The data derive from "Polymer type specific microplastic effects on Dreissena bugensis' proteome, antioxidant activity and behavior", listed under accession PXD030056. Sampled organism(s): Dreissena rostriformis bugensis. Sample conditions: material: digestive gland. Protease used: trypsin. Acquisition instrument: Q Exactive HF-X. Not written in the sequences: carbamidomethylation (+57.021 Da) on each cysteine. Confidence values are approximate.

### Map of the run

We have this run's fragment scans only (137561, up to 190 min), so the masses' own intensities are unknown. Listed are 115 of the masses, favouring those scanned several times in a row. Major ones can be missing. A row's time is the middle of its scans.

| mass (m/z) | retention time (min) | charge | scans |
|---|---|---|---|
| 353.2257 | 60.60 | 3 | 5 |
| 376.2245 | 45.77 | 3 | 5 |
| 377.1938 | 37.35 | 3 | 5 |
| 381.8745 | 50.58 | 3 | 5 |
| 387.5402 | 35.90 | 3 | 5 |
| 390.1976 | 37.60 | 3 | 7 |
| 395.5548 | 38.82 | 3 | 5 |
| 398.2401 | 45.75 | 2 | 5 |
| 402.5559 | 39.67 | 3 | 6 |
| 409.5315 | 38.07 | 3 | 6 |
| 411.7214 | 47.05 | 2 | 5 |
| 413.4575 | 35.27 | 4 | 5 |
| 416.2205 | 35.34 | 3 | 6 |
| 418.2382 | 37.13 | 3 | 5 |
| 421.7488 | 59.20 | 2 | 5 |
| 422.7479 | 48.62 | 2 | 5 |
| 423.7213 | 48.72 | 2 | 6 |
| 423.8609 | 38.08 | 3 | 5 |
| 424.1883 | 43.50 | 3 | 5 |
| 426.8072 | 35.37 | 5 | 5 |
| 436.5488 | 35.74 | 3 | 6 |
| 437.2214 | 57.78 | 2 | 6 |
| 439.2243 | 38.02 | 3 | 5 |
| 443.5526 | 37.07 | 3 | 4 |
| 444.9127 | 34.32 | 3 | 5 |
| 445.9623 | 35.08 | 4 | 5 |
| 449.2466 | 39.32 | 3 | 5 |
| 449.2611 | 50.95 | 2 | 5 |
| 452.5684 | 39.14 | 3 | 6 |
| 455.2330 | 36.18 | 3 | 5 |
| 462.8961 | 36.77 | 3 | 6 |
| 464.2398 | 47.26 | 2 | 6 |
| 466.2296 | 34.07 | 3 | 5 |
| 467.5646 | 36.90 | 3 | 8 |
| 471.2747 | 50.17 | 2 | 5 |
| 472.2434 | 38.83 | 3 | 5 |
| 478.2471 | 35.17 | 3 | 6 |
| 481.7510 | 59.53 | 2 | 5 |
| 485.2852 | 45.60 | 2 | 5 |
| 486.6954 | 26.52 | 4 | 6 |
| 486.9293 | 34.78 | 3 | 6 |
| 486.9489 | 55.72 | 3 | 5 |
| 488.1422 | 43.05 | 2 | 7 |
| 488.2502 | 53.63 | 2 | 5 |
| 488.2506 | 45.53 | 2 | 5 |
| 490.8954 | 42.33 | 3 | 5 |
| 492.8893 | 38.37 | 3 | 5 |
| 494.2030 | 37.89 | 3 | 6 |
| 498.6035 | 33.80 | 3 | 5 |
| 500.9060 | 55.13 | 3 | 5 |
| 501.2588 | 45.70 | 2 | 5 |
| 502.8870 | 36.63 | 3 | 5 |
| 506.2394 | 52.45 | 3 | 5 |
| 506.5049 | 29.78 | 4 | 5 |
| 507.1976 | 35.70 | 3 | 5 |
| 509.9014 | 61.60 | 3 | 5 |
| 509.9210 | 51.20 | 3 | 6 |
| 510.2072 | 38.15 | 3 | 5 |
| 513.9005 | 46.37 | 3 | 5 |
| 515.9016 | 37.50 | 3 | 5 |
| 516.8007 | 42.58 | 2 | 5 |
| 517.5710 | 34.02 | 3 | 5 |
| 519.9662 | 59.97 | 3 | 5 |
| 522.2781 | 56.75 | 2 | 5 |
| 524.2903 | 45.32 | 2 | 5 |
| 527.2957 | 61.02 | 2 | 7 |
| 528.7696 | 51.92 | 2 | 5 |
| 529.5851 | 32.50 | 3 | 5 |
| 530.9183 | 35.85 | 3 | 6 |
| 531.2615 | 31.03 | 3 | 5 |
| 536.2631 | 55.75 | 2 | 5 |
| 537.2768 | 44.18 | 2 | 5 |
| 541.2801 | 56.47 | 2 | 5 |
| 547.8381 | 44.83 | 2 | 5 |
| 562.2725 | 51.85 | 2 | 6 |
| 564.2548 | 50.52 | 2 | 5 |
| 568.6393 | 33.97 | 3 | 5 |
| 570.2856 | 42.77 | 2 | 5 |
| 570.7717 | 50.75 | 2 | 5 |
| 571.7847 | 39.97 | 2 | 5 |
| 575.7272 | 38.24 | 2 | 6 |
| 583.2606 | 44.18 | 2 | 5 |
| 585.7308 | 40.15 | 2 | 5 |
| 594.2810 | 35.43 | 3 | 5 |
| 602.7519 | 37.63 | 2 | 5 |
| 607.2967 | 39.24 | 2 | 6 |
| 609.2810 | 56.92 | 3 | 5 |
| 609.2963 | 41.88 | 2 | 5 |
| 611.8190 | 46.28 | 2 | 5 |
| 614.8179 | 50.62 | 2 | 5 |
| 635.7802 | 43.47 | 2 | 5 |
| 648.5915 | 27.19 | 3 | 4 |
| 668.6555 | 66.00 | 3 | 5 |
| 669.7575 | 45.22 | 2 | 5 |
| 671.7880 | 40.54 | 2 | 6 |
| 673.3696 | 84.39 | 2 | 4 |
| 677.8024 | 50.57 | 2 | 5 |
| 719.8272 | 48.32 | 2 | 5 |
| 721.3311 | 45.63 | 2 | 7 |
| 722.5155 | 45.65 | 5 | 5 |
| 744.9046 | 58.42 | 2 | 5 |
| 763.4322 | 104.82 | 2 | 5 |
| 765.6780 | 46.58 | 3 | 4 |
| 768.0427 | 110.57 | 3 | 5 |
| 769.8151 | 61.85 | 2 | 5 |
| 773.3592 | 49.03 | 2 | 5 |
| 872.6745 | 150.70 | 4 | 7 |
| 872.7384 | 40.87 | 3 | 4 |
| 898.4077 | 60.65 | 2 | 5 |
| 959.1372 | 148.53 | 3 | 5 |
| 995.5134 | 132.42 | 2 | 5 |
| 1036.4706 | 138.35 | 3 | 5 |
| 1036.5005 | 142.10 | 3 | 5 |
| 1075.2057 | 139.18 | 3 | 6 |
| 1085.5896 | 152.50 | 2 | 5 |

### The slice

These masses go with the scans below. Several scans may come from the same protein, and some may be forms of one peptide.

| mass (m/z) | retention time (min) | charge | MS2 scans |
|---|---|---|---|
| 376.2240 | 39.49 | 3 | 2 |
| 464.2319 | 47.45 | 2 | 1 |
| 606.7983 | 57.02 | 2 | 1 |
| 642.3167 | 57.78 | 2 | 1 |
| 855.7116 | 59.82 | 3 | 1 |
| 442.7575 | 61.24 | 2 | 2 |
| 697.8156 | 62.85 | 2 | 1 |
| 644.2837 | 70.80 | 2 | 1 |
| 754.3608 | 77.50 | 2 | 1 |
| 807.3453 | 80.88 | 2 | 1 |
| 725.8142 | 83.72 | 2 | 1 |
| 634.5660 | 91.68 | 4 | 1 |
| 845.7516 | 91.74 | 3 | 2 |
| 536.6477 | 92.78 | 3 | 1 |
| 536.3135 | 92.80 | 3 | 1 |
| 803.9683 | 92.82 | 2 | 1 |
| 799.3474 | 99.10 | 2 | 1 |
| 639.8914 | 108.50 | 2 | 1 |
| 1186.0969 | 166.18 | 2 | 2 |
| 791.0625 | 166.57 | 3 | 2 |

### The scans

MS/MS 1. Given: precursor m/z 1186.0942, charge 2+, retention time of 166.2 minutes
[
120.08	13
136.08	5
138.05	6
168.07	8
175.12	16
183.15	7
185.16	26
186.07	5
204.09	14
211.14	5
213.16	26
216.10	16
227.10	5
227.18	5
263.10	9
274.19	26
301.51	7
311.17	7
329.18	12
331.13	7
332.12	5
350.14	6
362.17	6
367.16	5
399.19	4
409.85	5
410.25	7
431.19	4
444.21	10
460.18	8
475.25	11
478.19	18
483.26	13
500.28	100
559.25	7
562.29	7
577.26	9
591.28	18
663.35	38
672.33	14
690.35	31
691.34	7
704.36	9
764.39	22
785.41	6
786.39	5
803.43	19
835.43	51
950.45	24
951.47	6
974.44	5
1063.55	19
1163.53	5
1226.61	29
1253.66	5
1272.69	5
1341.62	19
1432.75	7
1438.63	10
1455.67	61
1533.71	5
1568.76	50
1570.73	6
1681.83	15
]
Identified fragments: no ion series assigned
Top hit: unassigned

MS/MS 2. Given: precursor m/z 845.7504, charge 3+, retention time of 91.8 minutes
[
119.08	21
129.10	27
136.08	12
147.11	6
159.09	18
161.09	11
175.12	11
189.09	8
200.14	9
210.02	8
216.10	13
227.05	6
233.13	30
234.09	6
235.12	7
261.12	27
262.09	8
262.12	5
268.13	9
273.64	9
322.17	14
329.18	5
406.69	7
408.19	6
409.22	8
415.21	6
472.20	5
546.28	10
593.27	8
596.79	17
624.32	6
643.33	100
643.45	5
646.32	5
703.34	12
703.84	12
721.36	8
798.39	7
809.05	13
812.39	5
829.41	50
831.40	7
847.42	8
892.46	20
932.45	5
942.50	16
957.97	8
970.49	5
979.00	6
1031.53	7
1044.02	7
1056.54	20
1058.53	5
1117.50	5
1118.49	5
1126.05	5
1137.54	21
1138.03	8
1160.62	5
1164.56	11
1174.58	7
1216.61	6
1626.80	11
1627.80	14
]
Identified fragments: 175.12 [y1 +R] | 409.22 [y3 +AY] | 546.28 [y4 +H] | 273.64 [y4^2] | 643.33 [y5 +P] | 322.17 [y5^2] | 829.41 [y6 +W] | 415.21 [y6^2] | 942.50 [y7 +I] | 1056.54 [y8 +N] | 1626.80 [y14] | 970.49 [y18^2] | 1044.02 [y19^2 +F] | 189.09 [b2 +TS] | 812.39 [y6-NH3] | 406.69 [y6-NH3^2] | 268.13 [b3-H2O] | 161.09 [a2] | 200.14 [internal AK] | 233.13 [internal PY-CO] | 235.12 [internal PH] | 261.12 [internal PY] | 408.19 [internal PYF] | 472.20 [internal PSTAD] | 593.27 [internal PYFGGA] | 136.08 [imm. Y] | 159.09 [imm. W] | 1627.80 [y14 13C]
Top hit: TSPYFGGAKPSTADVNIWPHAYR, confident, 99%
Protein: Glutathione S-transferase omega (DPMN_173257, A0A9D4E335, Dreissena polymorpha)

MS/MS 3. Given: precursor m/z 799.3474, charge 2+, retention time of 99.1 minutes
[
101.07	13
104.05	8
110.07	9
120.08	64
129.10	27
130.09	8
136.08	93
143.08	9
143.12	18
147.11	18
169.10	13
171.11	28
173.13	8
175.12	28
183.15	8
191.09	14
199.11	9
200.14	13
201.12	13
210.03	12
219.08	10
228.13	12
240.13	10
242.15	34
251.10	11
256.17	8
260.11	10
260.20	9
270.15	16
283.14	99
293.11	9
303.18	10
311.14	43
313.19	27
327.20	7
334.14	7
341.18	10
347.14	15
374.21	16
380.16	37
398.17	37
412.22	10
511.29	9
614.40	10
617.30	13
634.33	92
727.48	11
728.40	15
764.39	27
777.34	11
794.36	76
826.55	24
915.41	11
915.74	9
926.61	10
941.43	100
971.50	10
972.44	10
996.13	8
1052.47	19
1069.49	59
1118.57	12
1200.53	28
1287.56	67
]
Identified fragments: 175.12 [y1 +R] | 303.18 [y2 +Q] | 374.21 [y3 +A] | 634.33 [y5 +PY] | 794.36 [y6 +C] | 941.43 [y7 +F] | 1069.49 [y8 +Q] | 1200.53 [y9 +M] | 1287.56 [y10 +S] | 311.14 [b2 +FY] | 398.17 [b3 +S] | 617.30 [y5-NH3] | 777.34 [y6-NH3] | 380.16 [b3-H2O] | 283.14 [a2] | 191.09 [internal SM-CO] | 219.08 [internal SM] | 251.10 [internal YS] | 260.11 [internal MQ] | 347.14 [internal SMQ] | 101.07 [imm. Q] | 104.05 [imm. M] | 120.08 [imm. F] | 136.08 [imm. Y]
Top hit: FYSMQFCPYAQR, confident, 99%
Protein: Glutathione S-transferase omega (DPMN_173257, A0A9D4E335, Dreissena polymorpha)

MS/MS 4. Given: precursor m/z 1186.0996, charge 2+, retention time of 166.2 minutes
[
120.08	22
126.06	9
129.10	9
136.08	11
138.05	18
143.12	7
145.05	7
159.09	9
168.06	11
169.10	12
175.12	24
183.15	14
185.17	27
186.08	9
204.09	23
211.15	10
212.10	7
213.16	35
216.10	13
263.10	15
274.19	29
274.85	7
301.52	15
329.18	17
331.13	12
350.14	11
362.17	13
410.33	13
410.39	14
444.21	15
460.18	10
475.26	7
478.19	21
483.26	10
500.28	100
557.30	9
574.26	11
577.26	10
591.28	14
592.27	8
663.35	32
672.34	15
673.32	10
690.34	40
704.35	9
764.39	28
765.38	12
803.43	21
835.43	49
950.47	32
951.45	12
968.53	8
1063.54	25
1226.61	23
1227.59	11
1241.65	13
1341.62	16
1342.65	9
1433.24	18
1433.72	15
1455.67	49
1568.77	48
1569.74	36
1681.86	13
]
Identified fragments: no ion series assigned
Top hit: unassigned

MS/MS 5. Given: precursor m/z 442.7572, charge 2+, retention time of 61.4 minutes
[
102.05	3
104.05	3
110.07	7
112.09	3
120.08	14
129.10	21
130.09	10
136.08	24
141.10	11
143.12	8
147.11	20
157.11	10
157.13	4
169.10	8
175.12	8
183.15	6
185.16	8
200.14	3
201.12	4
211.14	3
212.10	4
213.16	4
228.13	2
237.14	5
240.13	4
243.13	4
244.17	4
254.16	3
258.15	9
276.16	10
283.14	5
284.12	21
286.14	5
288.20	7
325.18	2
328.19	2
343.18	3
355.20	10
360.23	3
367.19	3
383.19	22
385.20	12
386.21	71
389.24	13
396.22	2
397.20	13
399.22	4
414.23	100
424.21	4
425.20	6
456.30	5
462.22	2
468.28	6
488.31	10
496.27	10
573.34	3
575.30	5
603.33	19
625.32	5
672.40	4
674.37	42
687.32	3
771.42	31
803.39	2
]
Identified fragments: no ion series assigned
Top hit: no reliable match

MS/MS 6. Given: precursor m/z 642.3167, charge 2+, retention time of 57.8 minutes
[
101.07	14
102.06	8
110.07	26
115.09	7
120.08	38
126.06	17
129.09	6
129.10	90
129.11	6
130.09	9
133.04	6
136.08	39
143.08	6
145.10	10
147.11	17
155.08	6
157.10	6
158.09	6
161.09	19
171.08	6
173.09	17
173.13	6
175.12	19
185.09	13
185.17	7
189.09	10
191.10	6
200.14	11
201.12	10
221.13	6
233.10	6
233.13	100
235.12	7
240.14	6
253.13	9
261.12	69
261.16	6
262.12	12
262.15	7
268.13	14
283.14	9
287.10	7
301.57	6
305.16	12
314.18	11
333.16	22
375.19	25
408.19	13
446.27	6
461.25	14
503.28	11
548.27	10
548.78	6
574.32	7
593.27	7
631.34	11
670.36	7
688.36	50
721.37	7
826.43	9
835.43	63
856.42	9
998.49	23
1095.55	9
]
Identified fragments: 191.10 [y2 +TA] | 375.19 [y4 +PS] | 503.28 [y5 +K] | 574.32 [y6 +A] | 631.34 [y7 +G] | 688.36 [y8 +G] | 835.43 [y9 +F] | 998.49 [y10 +Y] | 1095.55 [y11 +P] | 548.27 [y11^2] | 189.09 [b2 +TS] | 173.09 [y2-H2O] | 171.08 [b2-H2O] | 268.13 [b3-H2O] | 161.09 [a2] | 314.18 [internal GGAK] | 333.16 [internal FGGA] | 408.19 [internal PYF] | 593.27 [internal PYFGGA] | 120.08 [imm. F] | 136.08 [imm. Y]
Top hit: TSPYFGGAKPSTA, confident, 99%
Protein: Glutathione S-transferase omega (DPMN_173257, A0A9D4E335, Dreissena polymorpha)

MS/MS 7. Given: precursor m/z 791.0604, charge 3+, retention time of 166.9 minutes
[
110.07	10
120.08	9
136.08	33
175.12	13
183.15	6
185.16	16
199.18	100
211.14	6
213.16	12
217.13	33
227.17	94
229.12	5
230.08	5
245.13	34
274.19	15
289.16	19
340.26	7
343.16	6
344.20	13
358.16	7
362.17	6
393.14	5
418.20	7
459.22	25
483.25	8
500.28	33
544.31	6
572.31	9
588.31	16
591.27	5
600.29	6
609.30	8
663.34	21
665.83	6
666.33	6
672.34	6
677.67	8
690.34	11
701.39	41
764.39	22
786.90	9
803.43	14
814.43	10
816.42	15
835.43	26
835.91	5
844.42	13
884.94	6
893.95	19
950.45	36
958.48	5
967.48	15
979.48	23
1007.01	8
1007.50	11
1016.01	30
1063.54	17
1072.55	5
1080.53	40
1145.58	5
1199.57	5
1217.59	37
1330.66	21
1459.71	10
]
Identified fragments: no ion series assigned
Top hit: unknown

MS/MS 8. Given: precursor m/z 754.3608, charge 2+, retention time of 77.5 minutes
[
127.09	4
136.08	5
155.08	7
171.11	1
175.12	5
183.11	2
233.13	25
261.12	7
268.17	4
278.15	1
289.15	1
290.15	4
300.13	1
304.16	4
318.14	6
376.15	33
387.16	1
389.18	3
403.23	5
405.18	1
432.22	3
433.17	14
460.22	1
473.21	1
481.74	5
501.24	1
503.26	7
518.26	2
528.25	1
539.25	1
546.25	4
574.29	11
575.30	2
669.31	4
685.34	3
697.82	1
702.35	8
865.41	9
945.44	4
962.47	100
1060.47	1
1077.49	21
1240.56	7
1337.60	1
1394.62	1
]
Identified fragments: 175.12 [y1 +R] | 304.16 [y2 +E] | 432.22 [y3 +Q] | 503.26 [y4 +A] | 574.29 [y5 +A] | 702.35 [y6 +Q] | 865.41 [y7 +Y] | 962.47 [y8 +P] | 481.74 [y8^2] | 1077.49 [y9 +D] | 539.25 [y9^2] | 1240.56 [y10 +Y] | 1337.60 [y11 +P] | 669.31 [y11^2] | 1394.62 [y12 +G] | 697.82 [y12^2] | 171.11 [b2 +LG] | 268.17 [b3 +P] | 546.25 [b5 +YD] | 945.44 [y8-NH3] | 1060.47 [y9-NH3] | 528.25 [b5-H2O] | 518.26 [a5] | 127.09 [internal GP-CO] | 155.08 [internal GP] | 233.13 [internal PY-CO] | 261.12 [internal PY] | 318.14 [internal GPY] | 376.15 [internal PYD] | 389.18 [internal PYQ] | 433.17 [internal GPYD] | 460.22 [internal PYQA] | 136.08 [imm. Y]
Top hit: LGPYDPYQAAQER, confident, 99%
Protein: Glutathione S-transferase omega (DPMN_173257, A0A9D4E335, Dreissena polymorpha)

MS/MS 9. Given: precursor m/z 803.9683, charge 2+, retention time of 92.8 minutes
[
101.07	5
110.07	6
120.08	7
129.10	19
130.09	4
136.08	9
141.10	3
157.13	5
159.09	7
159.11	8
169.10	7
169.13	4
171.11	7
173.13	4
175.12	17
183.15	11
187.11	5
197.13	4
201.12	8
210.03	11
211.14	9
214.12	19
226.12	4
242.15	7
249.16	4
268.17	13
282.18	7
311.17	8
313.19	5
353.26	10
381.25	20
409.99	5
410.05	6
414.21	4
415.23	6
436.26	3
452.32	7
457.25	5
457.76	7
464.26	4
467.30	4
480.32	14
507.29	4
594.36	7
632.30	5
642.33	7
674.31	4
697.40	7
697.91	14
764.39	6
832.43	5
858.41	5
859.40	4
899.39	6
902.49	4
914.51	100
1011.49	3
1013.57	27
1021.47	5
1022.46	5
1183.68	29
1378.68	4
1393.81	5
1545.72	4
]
Identified fragments: 175.12 [y1 +R] | 914.51 [y8] | 457.76 [y8^2] | 1013.57 [y9 +V] | 507.29 [y9^2] | 1183.68 [y11 +GL] | 1393.81 [y13 +PL] | 214.12 [b2 +VN] | 311.17 [b3 +P] | 594.36 [b6 +LGL] | 457.25 [y4-H2O] | 169.13 [internal VP-CO] | 171.11 [internal LG] | 183.15 [internal PL-CO] | 197.13 [internal VP] | 211.14 [internal PL] | 242.15 [internal IQ] | 268.17 [internal PLG] | 381.25 [internal PLGL] | 480.32 [internal PLGLV] | 101.07 [imm. Q]
Top hit: VNPLGLVPTIQKGDR, probable, 90%
Protein: Glutathione S-transferase omega (DPMN_173257, A0A9D4E335, Dreissena polymorpha)

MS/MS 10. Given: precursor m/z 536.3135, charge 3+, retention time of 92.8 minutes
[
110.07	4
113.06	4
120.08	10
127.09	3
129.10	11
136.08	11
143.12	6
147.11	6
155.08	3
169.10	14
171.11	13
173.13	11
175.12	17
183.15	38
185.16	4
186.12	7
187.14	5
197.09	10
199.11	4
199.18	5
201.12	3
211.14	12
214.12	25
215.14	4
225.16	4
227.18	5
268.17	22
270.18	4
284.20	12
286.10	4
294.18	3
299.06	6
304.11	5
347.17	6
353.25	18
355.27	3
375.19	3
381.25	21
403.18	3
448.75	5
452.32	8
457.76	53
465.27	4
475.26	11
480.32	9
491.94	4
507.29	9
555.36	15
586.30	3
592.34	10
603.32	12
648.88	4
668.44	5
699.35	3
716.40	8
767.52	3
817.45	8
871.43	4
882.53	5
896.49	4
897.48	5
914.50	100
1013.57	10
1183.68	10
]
Same neutral mass as scan 9, at another charge and at about the same time. The peaks in common include that scan's b2, y1, y8, y8^2, y9, y9^2 and y11.
Identified fragments: 175.12 [y1 +R] | 347.17 [y3 +GD] | 475.26 [y4 +K] | 603.32 [y5 +Q] | 716.40 [y6 +I] | 817.45 [y7 +T] | 914.50 [y8 +P] | 457.76 [y8^2] | 1013.57 [y9 +V] | 507.29 [y9^2] | 1183.68 [y11 +GL] | 592.34 [y11^2] | 648.88 [y12^2 +L] | 465.27 [y13^3 +P] | 214.12 [b2 +VN] | 586.30 [y5-NH3] | 896.49 [y8-H2O] | 897.48 [y8-NH3] | 448.75 [y8-H2O^2] | 197.09 [b2-NH3] | 186.12 [a2] | 143.12 [internal LG-CO] | 171.11 [internal LG] | 183.15 [internal PL-CO] | 187.14 [internal TI-CO] | 199.11 [internal PT] | 211.14 [internal PL] | 215.14 [internal TI] | 268.17 [internal PLG] | 270.18 [internal GLV] | 284.20 [internal LGL] | 381.25 [internal PLGL] | 480.32 [internal PLGLV]
Top hit: VNPLGLVPTIQKGDR, confident, 99%
Protein: Glutathione S-transferase omega (DPMN_173257, A0A9D4E335, Dreissena polymorpha)

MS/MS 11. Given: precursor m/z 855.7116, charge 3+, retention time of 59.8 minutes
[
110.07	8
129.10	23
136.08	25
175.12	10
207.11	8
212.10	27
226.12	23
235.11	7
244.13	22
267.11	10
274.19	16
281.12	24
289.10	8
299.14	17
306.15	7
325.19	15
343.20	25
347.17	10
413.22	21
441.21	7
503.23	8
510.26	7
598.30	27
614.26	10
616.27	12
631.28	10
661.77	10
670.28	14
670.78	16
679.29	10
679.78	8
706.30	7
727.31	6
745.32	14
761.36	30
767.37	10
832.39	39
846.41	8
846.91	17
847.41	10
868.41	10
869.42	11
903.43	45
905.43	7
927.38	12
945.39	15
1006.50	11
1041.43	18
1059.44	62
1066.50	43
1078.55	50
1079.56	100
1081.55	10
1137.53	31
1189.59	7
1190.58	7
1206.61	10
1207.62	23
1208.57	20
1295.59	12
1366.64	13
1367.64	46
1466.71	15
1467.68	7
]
Identified fragments: no ion series assigned
Top hit: unknown
A peptide near this m/z would explain some peaks: DKVCQPLTYNSEVR, 2+, precursor 854.92. Ions: 175.12 [y1] | 244.13 [b2] | 274.19 [y2] | 343.20 [b3] | 503.23 [b4] | 767.37 [y6] | 1078.55 [y9] | 1206.61 [y10] | 1366.64 [y11]

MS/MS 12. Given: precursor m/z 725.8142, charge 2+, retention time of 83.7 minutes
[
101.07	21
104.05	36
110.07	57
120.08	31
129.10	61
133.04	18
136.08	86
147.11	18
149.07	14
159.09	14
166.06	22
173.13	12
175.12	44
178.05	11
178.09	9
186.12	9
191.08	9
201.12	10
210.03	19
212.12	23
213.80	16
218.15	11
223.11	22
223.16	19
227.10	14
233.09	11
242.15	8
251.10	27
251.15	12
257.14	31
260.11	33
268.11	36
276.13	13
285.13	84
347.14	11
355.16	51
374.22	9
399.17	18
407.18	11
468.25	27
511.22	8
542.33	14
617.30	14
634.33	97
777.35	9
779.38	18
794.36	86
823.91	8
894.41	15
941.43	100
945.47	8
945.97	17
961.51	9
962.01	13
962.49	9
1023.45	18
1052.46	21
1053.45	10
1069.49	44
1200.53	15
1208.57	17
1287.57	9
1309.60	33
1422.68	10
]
Against scan 3, this peptide measures about 147.07 Da lighter. The peaks in common include scan 3's y1, y3, y5, y6, y7, y8, y9 and y10. Shifted by that mass: scan 3's b3 to 251.10 (b2 here).
Identified fragments: 175.12 [y1 +R] | 374.22 [y3 +AQ] | 634.33 [y5 +PY] | 794.36 [y6 +C] | 941.43 [y7 +F] | 1069.49 [y8 +Q] | 1200.53 [y9 +M] | 1287.57 [y10 +S] | 251.10 [b2 +YS] | 617.30 [y5-NH3] | 1052.46 [y8-NH3] | 233.09 [b2-H2O] | 223.11 [a2] | 260.11 [internal MQ] | 276.13 [internal QF] | 347.14 [internal SMQ] | 407.18 [internal MQF] | 101.07 [imm. Q] | 104.05 [imm. M] | 120.08 [imm. F] | 133.04 [imm. C(cam)] | 136.08 [imm. Y]
Top hit: YSMQFCPYAQR, confident, 99%
Protein: Glutathione S-transferase omega (DPMN_173257, A0A9D4E335, Dreissena polymorpha)

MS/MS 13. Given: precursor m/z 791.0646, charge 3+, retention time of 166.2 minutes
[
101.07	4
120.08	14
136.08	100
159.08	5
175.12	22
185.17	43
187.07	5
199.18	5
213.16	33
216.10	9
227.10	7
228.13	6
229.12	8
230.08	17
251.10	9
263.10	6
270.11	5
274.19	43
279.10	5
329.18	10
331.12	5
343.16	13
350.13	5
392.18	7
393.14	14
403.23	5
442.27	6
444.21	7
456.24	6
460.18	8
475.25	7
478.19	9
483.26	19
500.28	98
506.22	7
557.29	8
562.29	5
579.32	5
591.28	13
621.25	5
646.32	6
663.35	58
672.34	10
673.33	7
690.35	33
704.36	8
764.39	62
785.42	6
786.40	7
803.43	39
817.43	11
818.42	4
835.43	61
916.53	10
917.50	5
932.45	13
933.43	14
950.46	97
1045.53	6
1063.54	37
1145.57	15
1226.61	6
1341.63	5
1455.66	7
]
Identified fragments: no ion series assigned
Top hit: unassigned

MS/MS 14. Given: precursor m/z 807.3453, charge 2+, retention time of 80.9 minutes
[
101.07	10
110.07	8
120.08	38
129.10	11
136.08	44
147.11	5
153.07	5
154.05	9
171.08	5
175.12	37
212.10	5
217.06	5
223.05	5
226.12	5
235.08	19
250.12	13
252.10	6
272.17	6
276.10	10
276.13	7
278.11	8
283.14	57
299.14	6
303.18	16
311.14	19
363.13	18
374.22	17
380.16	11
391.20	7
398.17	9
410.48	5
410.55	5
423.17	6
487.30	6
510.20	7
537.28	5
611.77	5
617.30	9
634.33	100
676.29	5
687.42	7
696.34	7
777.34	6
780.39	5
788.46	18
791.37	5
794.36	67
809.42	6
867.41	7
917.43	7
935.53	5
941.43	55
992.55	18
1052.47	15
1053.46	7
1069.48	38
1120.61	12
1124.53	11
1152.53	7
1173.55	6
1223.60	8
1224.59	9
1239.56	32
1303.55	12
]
Against scan 3, the neutral mass is about 16.00 Da heavier. Recurring here: that scan's b3, y1, y2, y3, y5, y6, y7 and y8. Moved by the same mass: that scan's y10 to 1303.55.
Identified fragments: 175.12 [y1 +R] | 303.18 [y2 +Q] | 374.22 [y3 +A] | 537.28 [y4 +Y] | 634.33 [y5 +P] | 794.36 [y6 +C] | 941.43 [y7 +F] | 1069.48 [y8 +Q] | 1303.55 [y10 +SM[Oxidation]] | 311.14 [b2 +FY] | 398.17 [b3 +S] | 617.30 [y5-NH3] | 777.34 [y6-NH3] | 1052.47 [y8-NH3] | 1152.53 [y9-CH4SO] | 1239.56 [y10-CH4SO] | 380.16 [b3-H2O] | 283.14 [a2] | 217.06 [internal SM[Oxidation]-H2O] | 235.08 [internal SM[Oxidation]] | 276.10 [internal M[Oxidation]Q] | 276.13 [internal QF] | 363.13 [internal SM[Oxidation]Q] | 423.17 [internal M[Oxidation]QF] | 510.20 [internal SM[Oxidation]QF] | 101.07 [imm. Q] | 120.08 [imm. F] | 136.08 [imm. Y]
Top hit: FYSM[Oxidation]QFCPYAQR, confident, 99%
Protein: Glutathione S-transferase omega (DPMN_173257, A0A9D4E335, Dreissena polymorpha)

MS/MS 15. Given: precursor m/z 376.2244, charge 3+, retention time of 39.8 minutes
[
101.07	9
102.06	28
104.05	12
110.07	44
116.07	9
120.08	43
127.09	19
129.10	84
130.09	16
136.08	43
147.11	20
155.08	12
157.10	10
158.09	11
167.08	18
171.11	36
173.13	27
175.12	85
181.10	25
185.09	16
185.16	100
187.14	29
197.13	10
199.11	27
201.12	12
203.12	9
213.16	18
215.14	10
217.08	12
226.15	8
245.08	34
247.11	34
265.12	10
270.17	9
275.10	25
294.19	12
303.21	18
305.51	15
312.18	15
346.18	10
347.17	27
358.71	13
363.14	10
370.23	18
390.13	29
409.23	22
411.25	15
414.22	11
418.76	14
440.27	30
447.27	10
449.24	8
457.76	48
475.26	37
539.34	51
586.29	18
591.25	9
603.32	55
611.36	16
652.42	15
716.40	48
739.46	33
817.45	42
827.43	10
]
Relative to scan 10, this peptide measures about 480.27 Da lighter. Shared peaks include that scan's y1, y3, y4, y5, y6, y7 and y8^2.
Identified fragments: 175.12 [y1 +R] | 347.17 [y3 +GD] | 475.26 [y4 +K] | 603.32 [y5 +Q] | 716.40 [y6 +I] | 358.71 [y6^2] | 817.45 [y7 +T] | 409.23 [y7^2] | 457.76 [y8^2 +P] | 305.51 [y8^3] | 213.16 [b2 +LV] | 158.09 [y1-NH3] | 586.29 [y5-NH3] | 449.24 [y8-NH3^2] | 185.16 [a2] | 101.07 [imm. Q]
Top hit: LVPTIQKGDR, confident, 99%
Protein: Glutathione S-transferase omega (DPMN_173257, A0A9D4E335, Dreissena polymorpha)

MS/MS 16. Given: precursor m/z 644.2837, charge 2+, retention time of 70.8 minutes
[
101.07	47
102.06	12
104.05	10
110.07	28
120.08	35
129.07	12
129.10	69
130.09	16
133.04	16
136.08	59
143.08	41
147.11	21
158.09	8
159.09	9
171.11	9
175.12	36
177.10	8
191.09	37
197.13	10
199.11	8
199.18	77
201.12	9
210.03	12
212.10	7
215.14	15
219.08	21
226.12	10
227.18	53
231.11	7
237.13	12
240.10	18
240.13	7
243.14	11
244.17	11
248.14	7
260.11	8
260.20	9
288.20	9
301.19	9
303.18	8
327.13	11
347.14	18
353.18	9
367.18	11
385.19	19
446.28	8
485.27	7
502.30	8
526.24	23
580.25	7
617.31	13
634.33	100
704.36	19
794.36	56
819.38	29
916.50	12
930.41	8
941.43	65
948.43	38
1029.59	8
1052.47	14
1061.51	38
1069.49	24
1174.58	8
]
Compared with scan 12, the neutral mass is about 163.06 Da lighter. The peaks in common include that scan's y1, y5, y6, y7 and y8.
Identified fragments: 175.12 [y1 +R] | 303.18 [y2 +Q] | 634.33 [y5 +PYA] | 794.36 [y6 +C] | 941.43 [y7 +F] | 1069.49 [y8 +Q] | 219.08 [b2 +SM] | 347.14 [b3 +Q] | 158.09 [y1-NH3] | 1052.47 [y8-NH3] | 191.09 [a2] | 101.07 [imm. Q] | 104.05 [imm. M] | 120.08 [imm. F] | 133.04 [imm. C(cam)] | 136.08 [imm. Y]
Top hit: SMQFCPYAQR, confident, 99%
Protein: Glutathione S-transferase omega (DPMN_173257, A0A9D4E335, Dreissena polymorpha)

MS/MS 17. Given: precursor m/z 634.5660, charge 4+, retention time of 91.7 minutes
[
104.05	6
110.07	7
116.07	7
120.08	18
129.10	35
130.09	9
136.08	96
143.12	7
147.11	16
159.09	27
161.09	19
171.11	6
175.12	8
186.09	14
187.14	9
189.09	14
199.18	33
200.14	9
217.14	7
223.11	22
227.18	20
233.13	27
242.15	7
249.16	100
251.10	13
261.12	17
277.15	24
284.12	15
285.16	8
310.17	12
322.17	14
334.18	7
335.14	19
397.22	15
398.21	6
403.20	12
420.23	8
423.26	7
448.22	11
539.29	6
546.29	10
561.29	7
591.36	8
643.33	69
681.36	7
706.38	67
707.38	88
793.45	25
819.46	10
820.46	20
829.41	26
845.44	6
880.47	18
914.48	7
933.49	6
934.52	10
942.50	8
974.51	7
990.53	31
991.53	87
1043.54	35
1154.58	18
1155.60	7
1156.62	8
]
The same neutral mass as scan 2, at another charge and at about the same time. The peaks in common include that scan's b2, y1, y4, y5, y5^2, y6 and y7.
Identified fragments: 175.12 [y1 +R] | 546.29 [y4 +HAY] | 643.33 [y5 +P] | 322.17 [y5^2] | 829.41 [y6 +W] | 942.50 [y7 +I] | 1155.60 [y9 +VN] | 189.09 [b2 +TS] | 161.09 [a2] | 186.09 [internal GGA] | 110.07 [imm. H] | 120.08 [imm. F] | 136.08 [imm. Y] | 159.09 [imm. W]
Top hit: TSPYFGGAKPSTADVNIWPHAYR, probable, 90%
Protein: Glutathione S-transferase omega (DPMN_173257, A0A9D4E335, Dreissena polymorpha)

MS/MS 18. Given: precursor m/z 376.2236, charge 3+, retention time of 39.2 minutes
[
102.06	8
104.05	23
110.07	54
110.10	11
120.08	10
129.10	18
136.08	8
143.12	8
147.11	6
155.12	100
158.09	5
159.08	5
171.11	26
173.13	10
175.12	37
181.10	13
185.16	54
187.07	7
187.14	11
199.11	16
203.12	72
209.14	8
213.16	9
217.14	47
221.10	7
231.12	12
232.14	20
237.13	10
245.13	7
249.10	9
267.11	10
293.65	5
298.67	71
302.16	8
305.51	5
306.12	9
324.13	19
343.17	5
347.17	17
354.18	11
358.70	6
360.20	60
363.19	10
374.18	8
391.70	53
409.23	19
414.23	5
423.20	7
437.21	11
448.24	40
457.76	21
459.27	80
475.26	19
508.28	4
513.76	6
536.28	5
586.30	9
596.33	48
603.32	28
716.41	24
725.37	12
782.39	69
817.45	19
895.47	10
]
The same precursor as scan 15. Recurring here: scan 15's y4, y5, y6, y6^2, y7, y7^2, y8^2 and y8^3.
Identified fragments: 175.12 [y1 +R] | 347.17 [y3 +GD] | 475.26 [y4 +K] | 603.32 [y5 +Q] | 716.41 [y6 +I] | 358.70 [y6^2] | 817.45 [y7 +T] | 409.23 [y7^2] | 457.76 [y8^2 +P] | 305.51 [y8^3] | 213.16 [b2 +LV] | 158.09 [y1-NH3] | 586.30 [y5-NH3] | 293.65 [y5-NH3^2] | 185.16 [a2]
Top hit: LVPTIQKGDR, confident, 99%
Protein: Glutathione S-transferase omega (DPMN_173257, A0A9D4E335, Dreissena polymorpha)

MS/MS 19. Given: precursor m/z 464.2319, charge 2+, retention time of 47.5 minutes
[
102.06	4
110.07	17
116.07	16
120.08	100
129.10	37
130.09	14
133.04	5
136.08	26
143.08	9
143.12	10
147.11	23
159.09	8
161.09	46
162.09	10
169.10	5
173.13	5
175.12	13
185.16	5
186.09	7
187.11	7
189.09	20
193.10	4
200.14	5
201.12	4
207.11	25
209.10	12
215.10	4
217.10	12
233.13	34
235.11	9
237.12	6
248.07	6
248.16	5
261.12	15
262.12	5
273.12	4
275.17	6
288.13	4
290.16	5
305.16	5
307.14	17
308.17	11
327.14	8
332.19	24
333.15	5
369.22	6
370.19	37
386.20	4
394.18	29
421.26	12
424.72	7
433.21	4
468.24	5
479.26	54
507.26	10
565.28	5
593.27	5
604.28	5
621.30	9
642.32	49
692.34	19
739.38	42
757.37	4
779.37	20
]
Compared with scan 6, the neutral mass is about 356.17 Da lighter. The peaks in common include scan 6's b2. Shifted by that mass: that scan's y5 to 147.11 (y1 here), y7 to 275.17 (y3 here), y8 to 332.19 (y4 here), y9 to 479.26 (y5 here), y10 to 642.32 (y6 here).
Identified fragments: 147.11 [y1 +K] | 275.17 [y3 +GA] | 332.19 [y4 +G] | 479.26 [y5 +F] | 642.32 [y6 +Y] | 739.38 [y7 +P] | 370.19 [y7^2] | 189.09 [b2 +TS] | 129.10 [y1-H2O] | 130.09 [y1-NH3] | 200.14 [y2-H2O] | 201.12 [y2-NH3] | 161.09 [a2] | 186.09 [internal GGA] | 233.13 [internal PY-CO] | 261.12 [internal PY] | 262.12 [internal FGG] | 333.15 [internal FGGA] | 593.27 [internal PYFGGA] | 120.08 [imm. F] | 136.08 [imm. Y]
Top hit: TSPYFGGAK, confident, 99%
Protein: Glutathione S-transferase omega (DPMN_173257, A0A9D4E335, Dreissena polymorpha)

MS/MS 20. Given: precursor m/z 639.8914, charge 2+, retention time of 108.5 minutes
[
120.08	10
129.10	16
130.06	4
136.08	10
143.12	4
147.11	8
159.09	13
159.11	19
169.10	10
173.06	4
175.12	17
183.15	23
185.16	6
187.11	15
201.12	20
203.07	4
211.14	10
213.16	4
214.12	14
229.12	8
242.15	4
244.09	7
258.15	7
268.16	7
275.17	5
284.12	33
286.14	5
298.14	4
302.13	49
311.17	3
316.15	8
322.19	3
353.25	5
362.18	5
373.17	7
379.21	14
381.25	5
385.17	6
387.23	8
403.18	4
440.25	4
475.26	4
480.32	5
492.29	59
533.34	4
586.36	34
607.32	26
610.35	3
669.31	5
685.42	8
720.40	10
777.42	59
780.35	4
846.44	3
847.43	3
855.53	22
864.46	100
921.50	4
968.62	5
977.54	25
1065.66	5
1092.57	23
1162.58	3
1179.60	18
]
Against scan 10, the neutral mass is about 328.15 Da lighter. The peaks in common include that scan's b2. Shifted by that mass: that scan's y4 to 147.11 (y1 here), y5 to 275.17 (y2 here), y8 to 586.36 (y5 here), y9 to 685.42 (y6 here), y11 to 855.53 (y8 here).
Identified fragments: 147.11 [y1 +K] | 275.17 [y2 +Q] | 586.36 [y5 +PTI] | 685.42 [y6 +V] | 855.53 [y8 +GL] | 968.62 [y9 +L] | 533.34 [y10^2 +P] | 214.12 [b2 +VN] | 311.17 [b3 +P] | 129.10 [y1-H2O] | 258.15 [y2-NH3]
Top hit: VNPLGLVPTIQK, probable, 90%
Protein: Glutathione S-transferase omega (DPMN_173257, A0A9D4E335, Dreissena polymorpha)

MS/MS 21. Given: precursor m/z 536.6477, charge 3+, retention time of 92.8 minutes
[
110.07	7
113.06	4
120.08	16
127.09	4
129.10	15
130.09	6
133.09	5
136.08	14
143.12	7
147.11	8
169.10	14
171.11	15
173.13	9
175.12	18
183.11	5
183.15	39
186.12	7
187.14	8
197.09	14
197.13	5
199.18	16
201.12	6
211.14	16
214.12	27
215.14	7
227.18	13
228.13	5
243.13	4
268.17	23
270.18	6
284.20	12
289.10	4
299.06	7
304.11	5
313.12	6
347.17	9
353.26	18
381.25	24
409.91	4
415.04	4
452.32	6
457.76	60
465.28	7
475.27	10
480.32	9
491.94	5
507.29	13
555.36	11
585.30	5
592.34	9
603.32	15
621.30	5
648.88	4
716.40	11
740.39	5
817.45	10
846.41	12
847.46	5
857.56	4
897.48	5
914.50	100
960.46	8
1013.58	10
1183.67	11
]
Identified fragments: 175.12 [y1 +R] | 347.17 [y3 +GD] | 475.27 [y4 +K] | 603.32 [y5 +Q] | 716.40 [y6 +I] | 817.45 [y7 +T] | 914.50 [y8 +P] | 457.76 [y8^2] | 1013.58 [y9 +V] | 507.29 [y9^2] | 1183.67 [y11 +GL] | 592.34 [y11^2] | 648.88 [y12^2 +L] | 465.28 [y13^3 +P] | 214.12 [b2 +VN] | 585.30 [y5-H2O] | 897.48 [y8-NH3] | 197.09 [b2-NH3] | 186.12 [a2] | 143.12 [internal LG-CO] | 171.11 [internal LG] | 183.15 [internal PL-CO] | 187.14 [internal TI-CO] | 197.13 [internal VP] | 211.14 [internal PL] | 215.14 [internal TI] | 268.17 [internal PLG] | 270.18 [internal GLV] | 284.20 [internal LGL] | 381.25 [internal PLGL] | 480.32 [internal PLGLV]
Top hit: VNPLGLVPTIQKGDR isolated at M+1, confident, 99%
Protein: Glutathione S-transferase omega (DPMN_173257, A0A9D4E335, Dreissena polymorpha)

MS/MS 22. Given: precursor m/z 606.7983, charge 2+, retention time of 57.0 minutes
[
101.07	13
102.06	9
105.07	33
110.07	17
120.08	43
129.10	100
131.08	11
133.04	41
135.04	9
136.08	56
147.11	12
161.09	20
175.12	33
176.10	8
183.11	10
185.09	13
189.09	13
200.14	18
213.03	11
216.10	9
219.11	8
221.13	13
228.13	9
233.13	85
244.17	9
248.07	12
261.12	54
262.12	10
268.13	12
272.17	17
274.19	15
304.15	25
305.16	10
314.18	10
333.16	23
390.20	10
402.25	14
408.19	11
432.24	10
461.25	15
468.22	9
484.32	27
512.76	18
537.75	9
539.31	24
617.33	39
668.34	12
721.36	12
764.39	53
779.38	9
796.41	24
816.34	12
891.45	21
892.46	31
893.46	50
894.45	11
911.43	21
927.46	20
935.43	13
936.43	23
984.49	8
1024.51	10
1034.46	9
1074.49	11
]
Relative to scan 6, the neutral mass is about 71.04 Da lighter. Recurring here: scan 6's b2. Shifted by that mass: scan 6's y4 to 304.15 (y3 here), y5 to 432.24 (y4 here), y8 to 617.33 (y7 here), y9 to 764.39 (y8 here), y10 to 927.46 (y9 here).
Identified fragments: 304.15 [y3 +PST] | 432.24 [y4 +K] | 617.33 [y7 +GGA] | 764.39 [y8 +F] | 927.46 [y9 +Y] | 1024.51 [y10 +P] | 512.76 [y10^2] | 189.09 [b2 +TS] | 102.06 [y1-H2O] | 268.13 [b3-H2O] | 161.09 [a2] | 314.18 [internal GGAK] | 333.16 [internal FGGA] | 408.19 [internal PYF] | 120.08 [imm. F] | 136.08 [imm. Y]
Top hit: TSPYFGGAKPST, confident, 99%
Protein: Glutathione S-transferase omega (DPMN_173257, A0A9D4E335, Dreissena polymorpha)

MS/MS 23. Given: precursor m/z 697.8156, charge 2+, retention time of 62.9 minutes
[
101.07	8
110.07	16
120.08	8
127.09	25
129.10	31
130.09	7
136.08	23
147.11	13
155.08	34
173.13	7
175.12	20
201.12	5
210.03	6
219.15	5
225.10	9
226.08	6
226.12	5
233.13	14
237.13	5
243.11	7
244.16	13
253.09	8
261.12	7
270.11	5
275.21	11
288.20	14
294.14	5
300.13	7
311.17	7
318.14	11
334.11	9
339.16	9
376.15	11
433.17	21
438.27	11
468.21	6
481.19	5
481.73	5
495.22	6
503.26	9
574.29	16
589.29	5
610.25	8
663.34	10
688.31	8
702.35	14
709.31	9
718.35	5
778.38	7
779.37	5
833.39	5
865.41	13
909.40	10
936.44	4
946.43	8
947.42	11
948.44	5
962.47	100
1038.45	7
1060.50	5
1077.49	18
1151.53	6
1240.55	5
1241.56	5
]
Against scan 8, the neutral mass is about 113.09 Da lighter. Shared peaks include that scan's y4, y5, y6, y7, y8, y8^2, y9 and y10. Moved by the same mass: that scan's b5 to 433.17 (b4 here).
Identified fragments: 175.12 [y1 +R] | 503.26 [y4 +AQE] | 574.29 [y5 +A] | 702.35 [y6 +Q] | 865.41 [y7 +Y] | 962.47 [y8 +P] | 481.73 [y8^2] | 1077.49 [y9 +D] | 1240.55 [y10 +Y] | 155.08 [b2 +GP] | 318.14 [b3 +Y] | 433.17 [b4 +D] | 300.13 [b3-H2O] | 127.09 [a2] | 233.13 [internal PY-CO] | 261.12 [internal PY] | 376.15 [internal PYD] | 101.07 [imm. Q] | 136.08 [imm. Y] | 1241.56 [y10 13C]
Top hit: GPYDPYQAAQER, confident, 99%
Protein: Glutathione S-transferase omega (DPMN_173257, A0A9D4E335, Dreissena polymorpha)

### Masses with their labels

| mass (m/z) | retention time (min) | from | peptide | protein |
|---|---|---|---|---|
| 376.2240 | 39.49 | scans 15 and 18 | LVPTIQKGDR | Glutathione S-transferase omega (A0A9D4E335) |
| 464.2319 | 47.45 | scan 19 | TSPYFGGAK | Glutathione S-transferase omega (A0A9D4E335) |
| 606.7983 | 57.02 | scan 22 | TSPYFGGAKPST | Glutathione S-transferase omega (A0A9D4E335) |
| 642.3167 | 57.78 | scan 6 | TSPYFGGAKPSTA | Glutathione S-transferase omega (A0A9D4E335) |
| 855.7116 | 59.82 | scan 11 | unlabelled | - |
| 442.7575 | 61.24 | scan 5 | unlabelled | - |
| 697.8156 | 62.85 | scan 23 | GPYDPYQAAQER | Glutathione S-transferase omega (A0A9D4E335) |
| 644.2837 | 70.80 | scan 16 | SMQFCPYAQR | Glutathione S-transferase omega (A0A9D4E335) |
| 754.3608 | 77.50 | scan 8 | LGPYDPYQAAQER | Glutathione S-transferase omega (A0A9D4E335) |
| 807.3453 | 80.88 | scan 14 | FYSM[Oxidation]QFCPYAQR | Glutathione S-transferase omega (A0A9D4E335) |
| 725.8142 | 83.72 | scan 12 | YSMQFCPYAQR | Glutathione S-transferase omega (A0A9D4E335) |
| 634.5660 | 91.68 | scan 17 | TSPYFGGAKPSTADVNIWPHAYR | Glutathione S-transferase omega (A0A9D4E335) |
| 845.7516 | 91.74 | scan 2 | TSPYFGGAKPSTADVNIWPHAYR | Glutathione S-transferase omega (A0A9D4E335) |
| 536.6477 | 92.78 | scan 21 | VNPLGLVPTIQKGDR isolated at M+1 | Glutathione S-transferase omega (A0A9D4E335) |
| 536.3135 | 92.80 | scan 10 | VNPLGLVPTIQKGDR | Glutathione S-transferase omega (A0A9D4E335) |
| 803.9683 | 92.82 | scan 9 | VNPLGLVPTIQKGDR | Glutathione S-transferase omega (A0A9D4E335) |
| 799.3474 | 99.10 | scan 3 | FYSMQFCPYAQR | Glutathione S-transferase omega (A0A9D4E335) |
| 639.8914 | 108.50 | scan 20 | VNPLGLVPTIQK | Glutathione S-transferase omega (A0A9D4E335) |
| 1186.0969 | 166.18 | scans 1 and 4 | unlabelled | - |
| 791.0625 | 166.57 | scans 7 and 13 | unlabelled | - |

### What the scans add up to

- Scans 2, 3, 6, 8, 9, 10, 12, 14, 15, 16, 17, 18, 19, 20, 21, 22 and 23: 12 peptides of Glutathione S-transferase omega (DPMN_173257, A0A9D4E335, Dreissena polymorpha). These scans cover residues 24-35, 65-79, 100-112 and 157-179 of its 244 residues.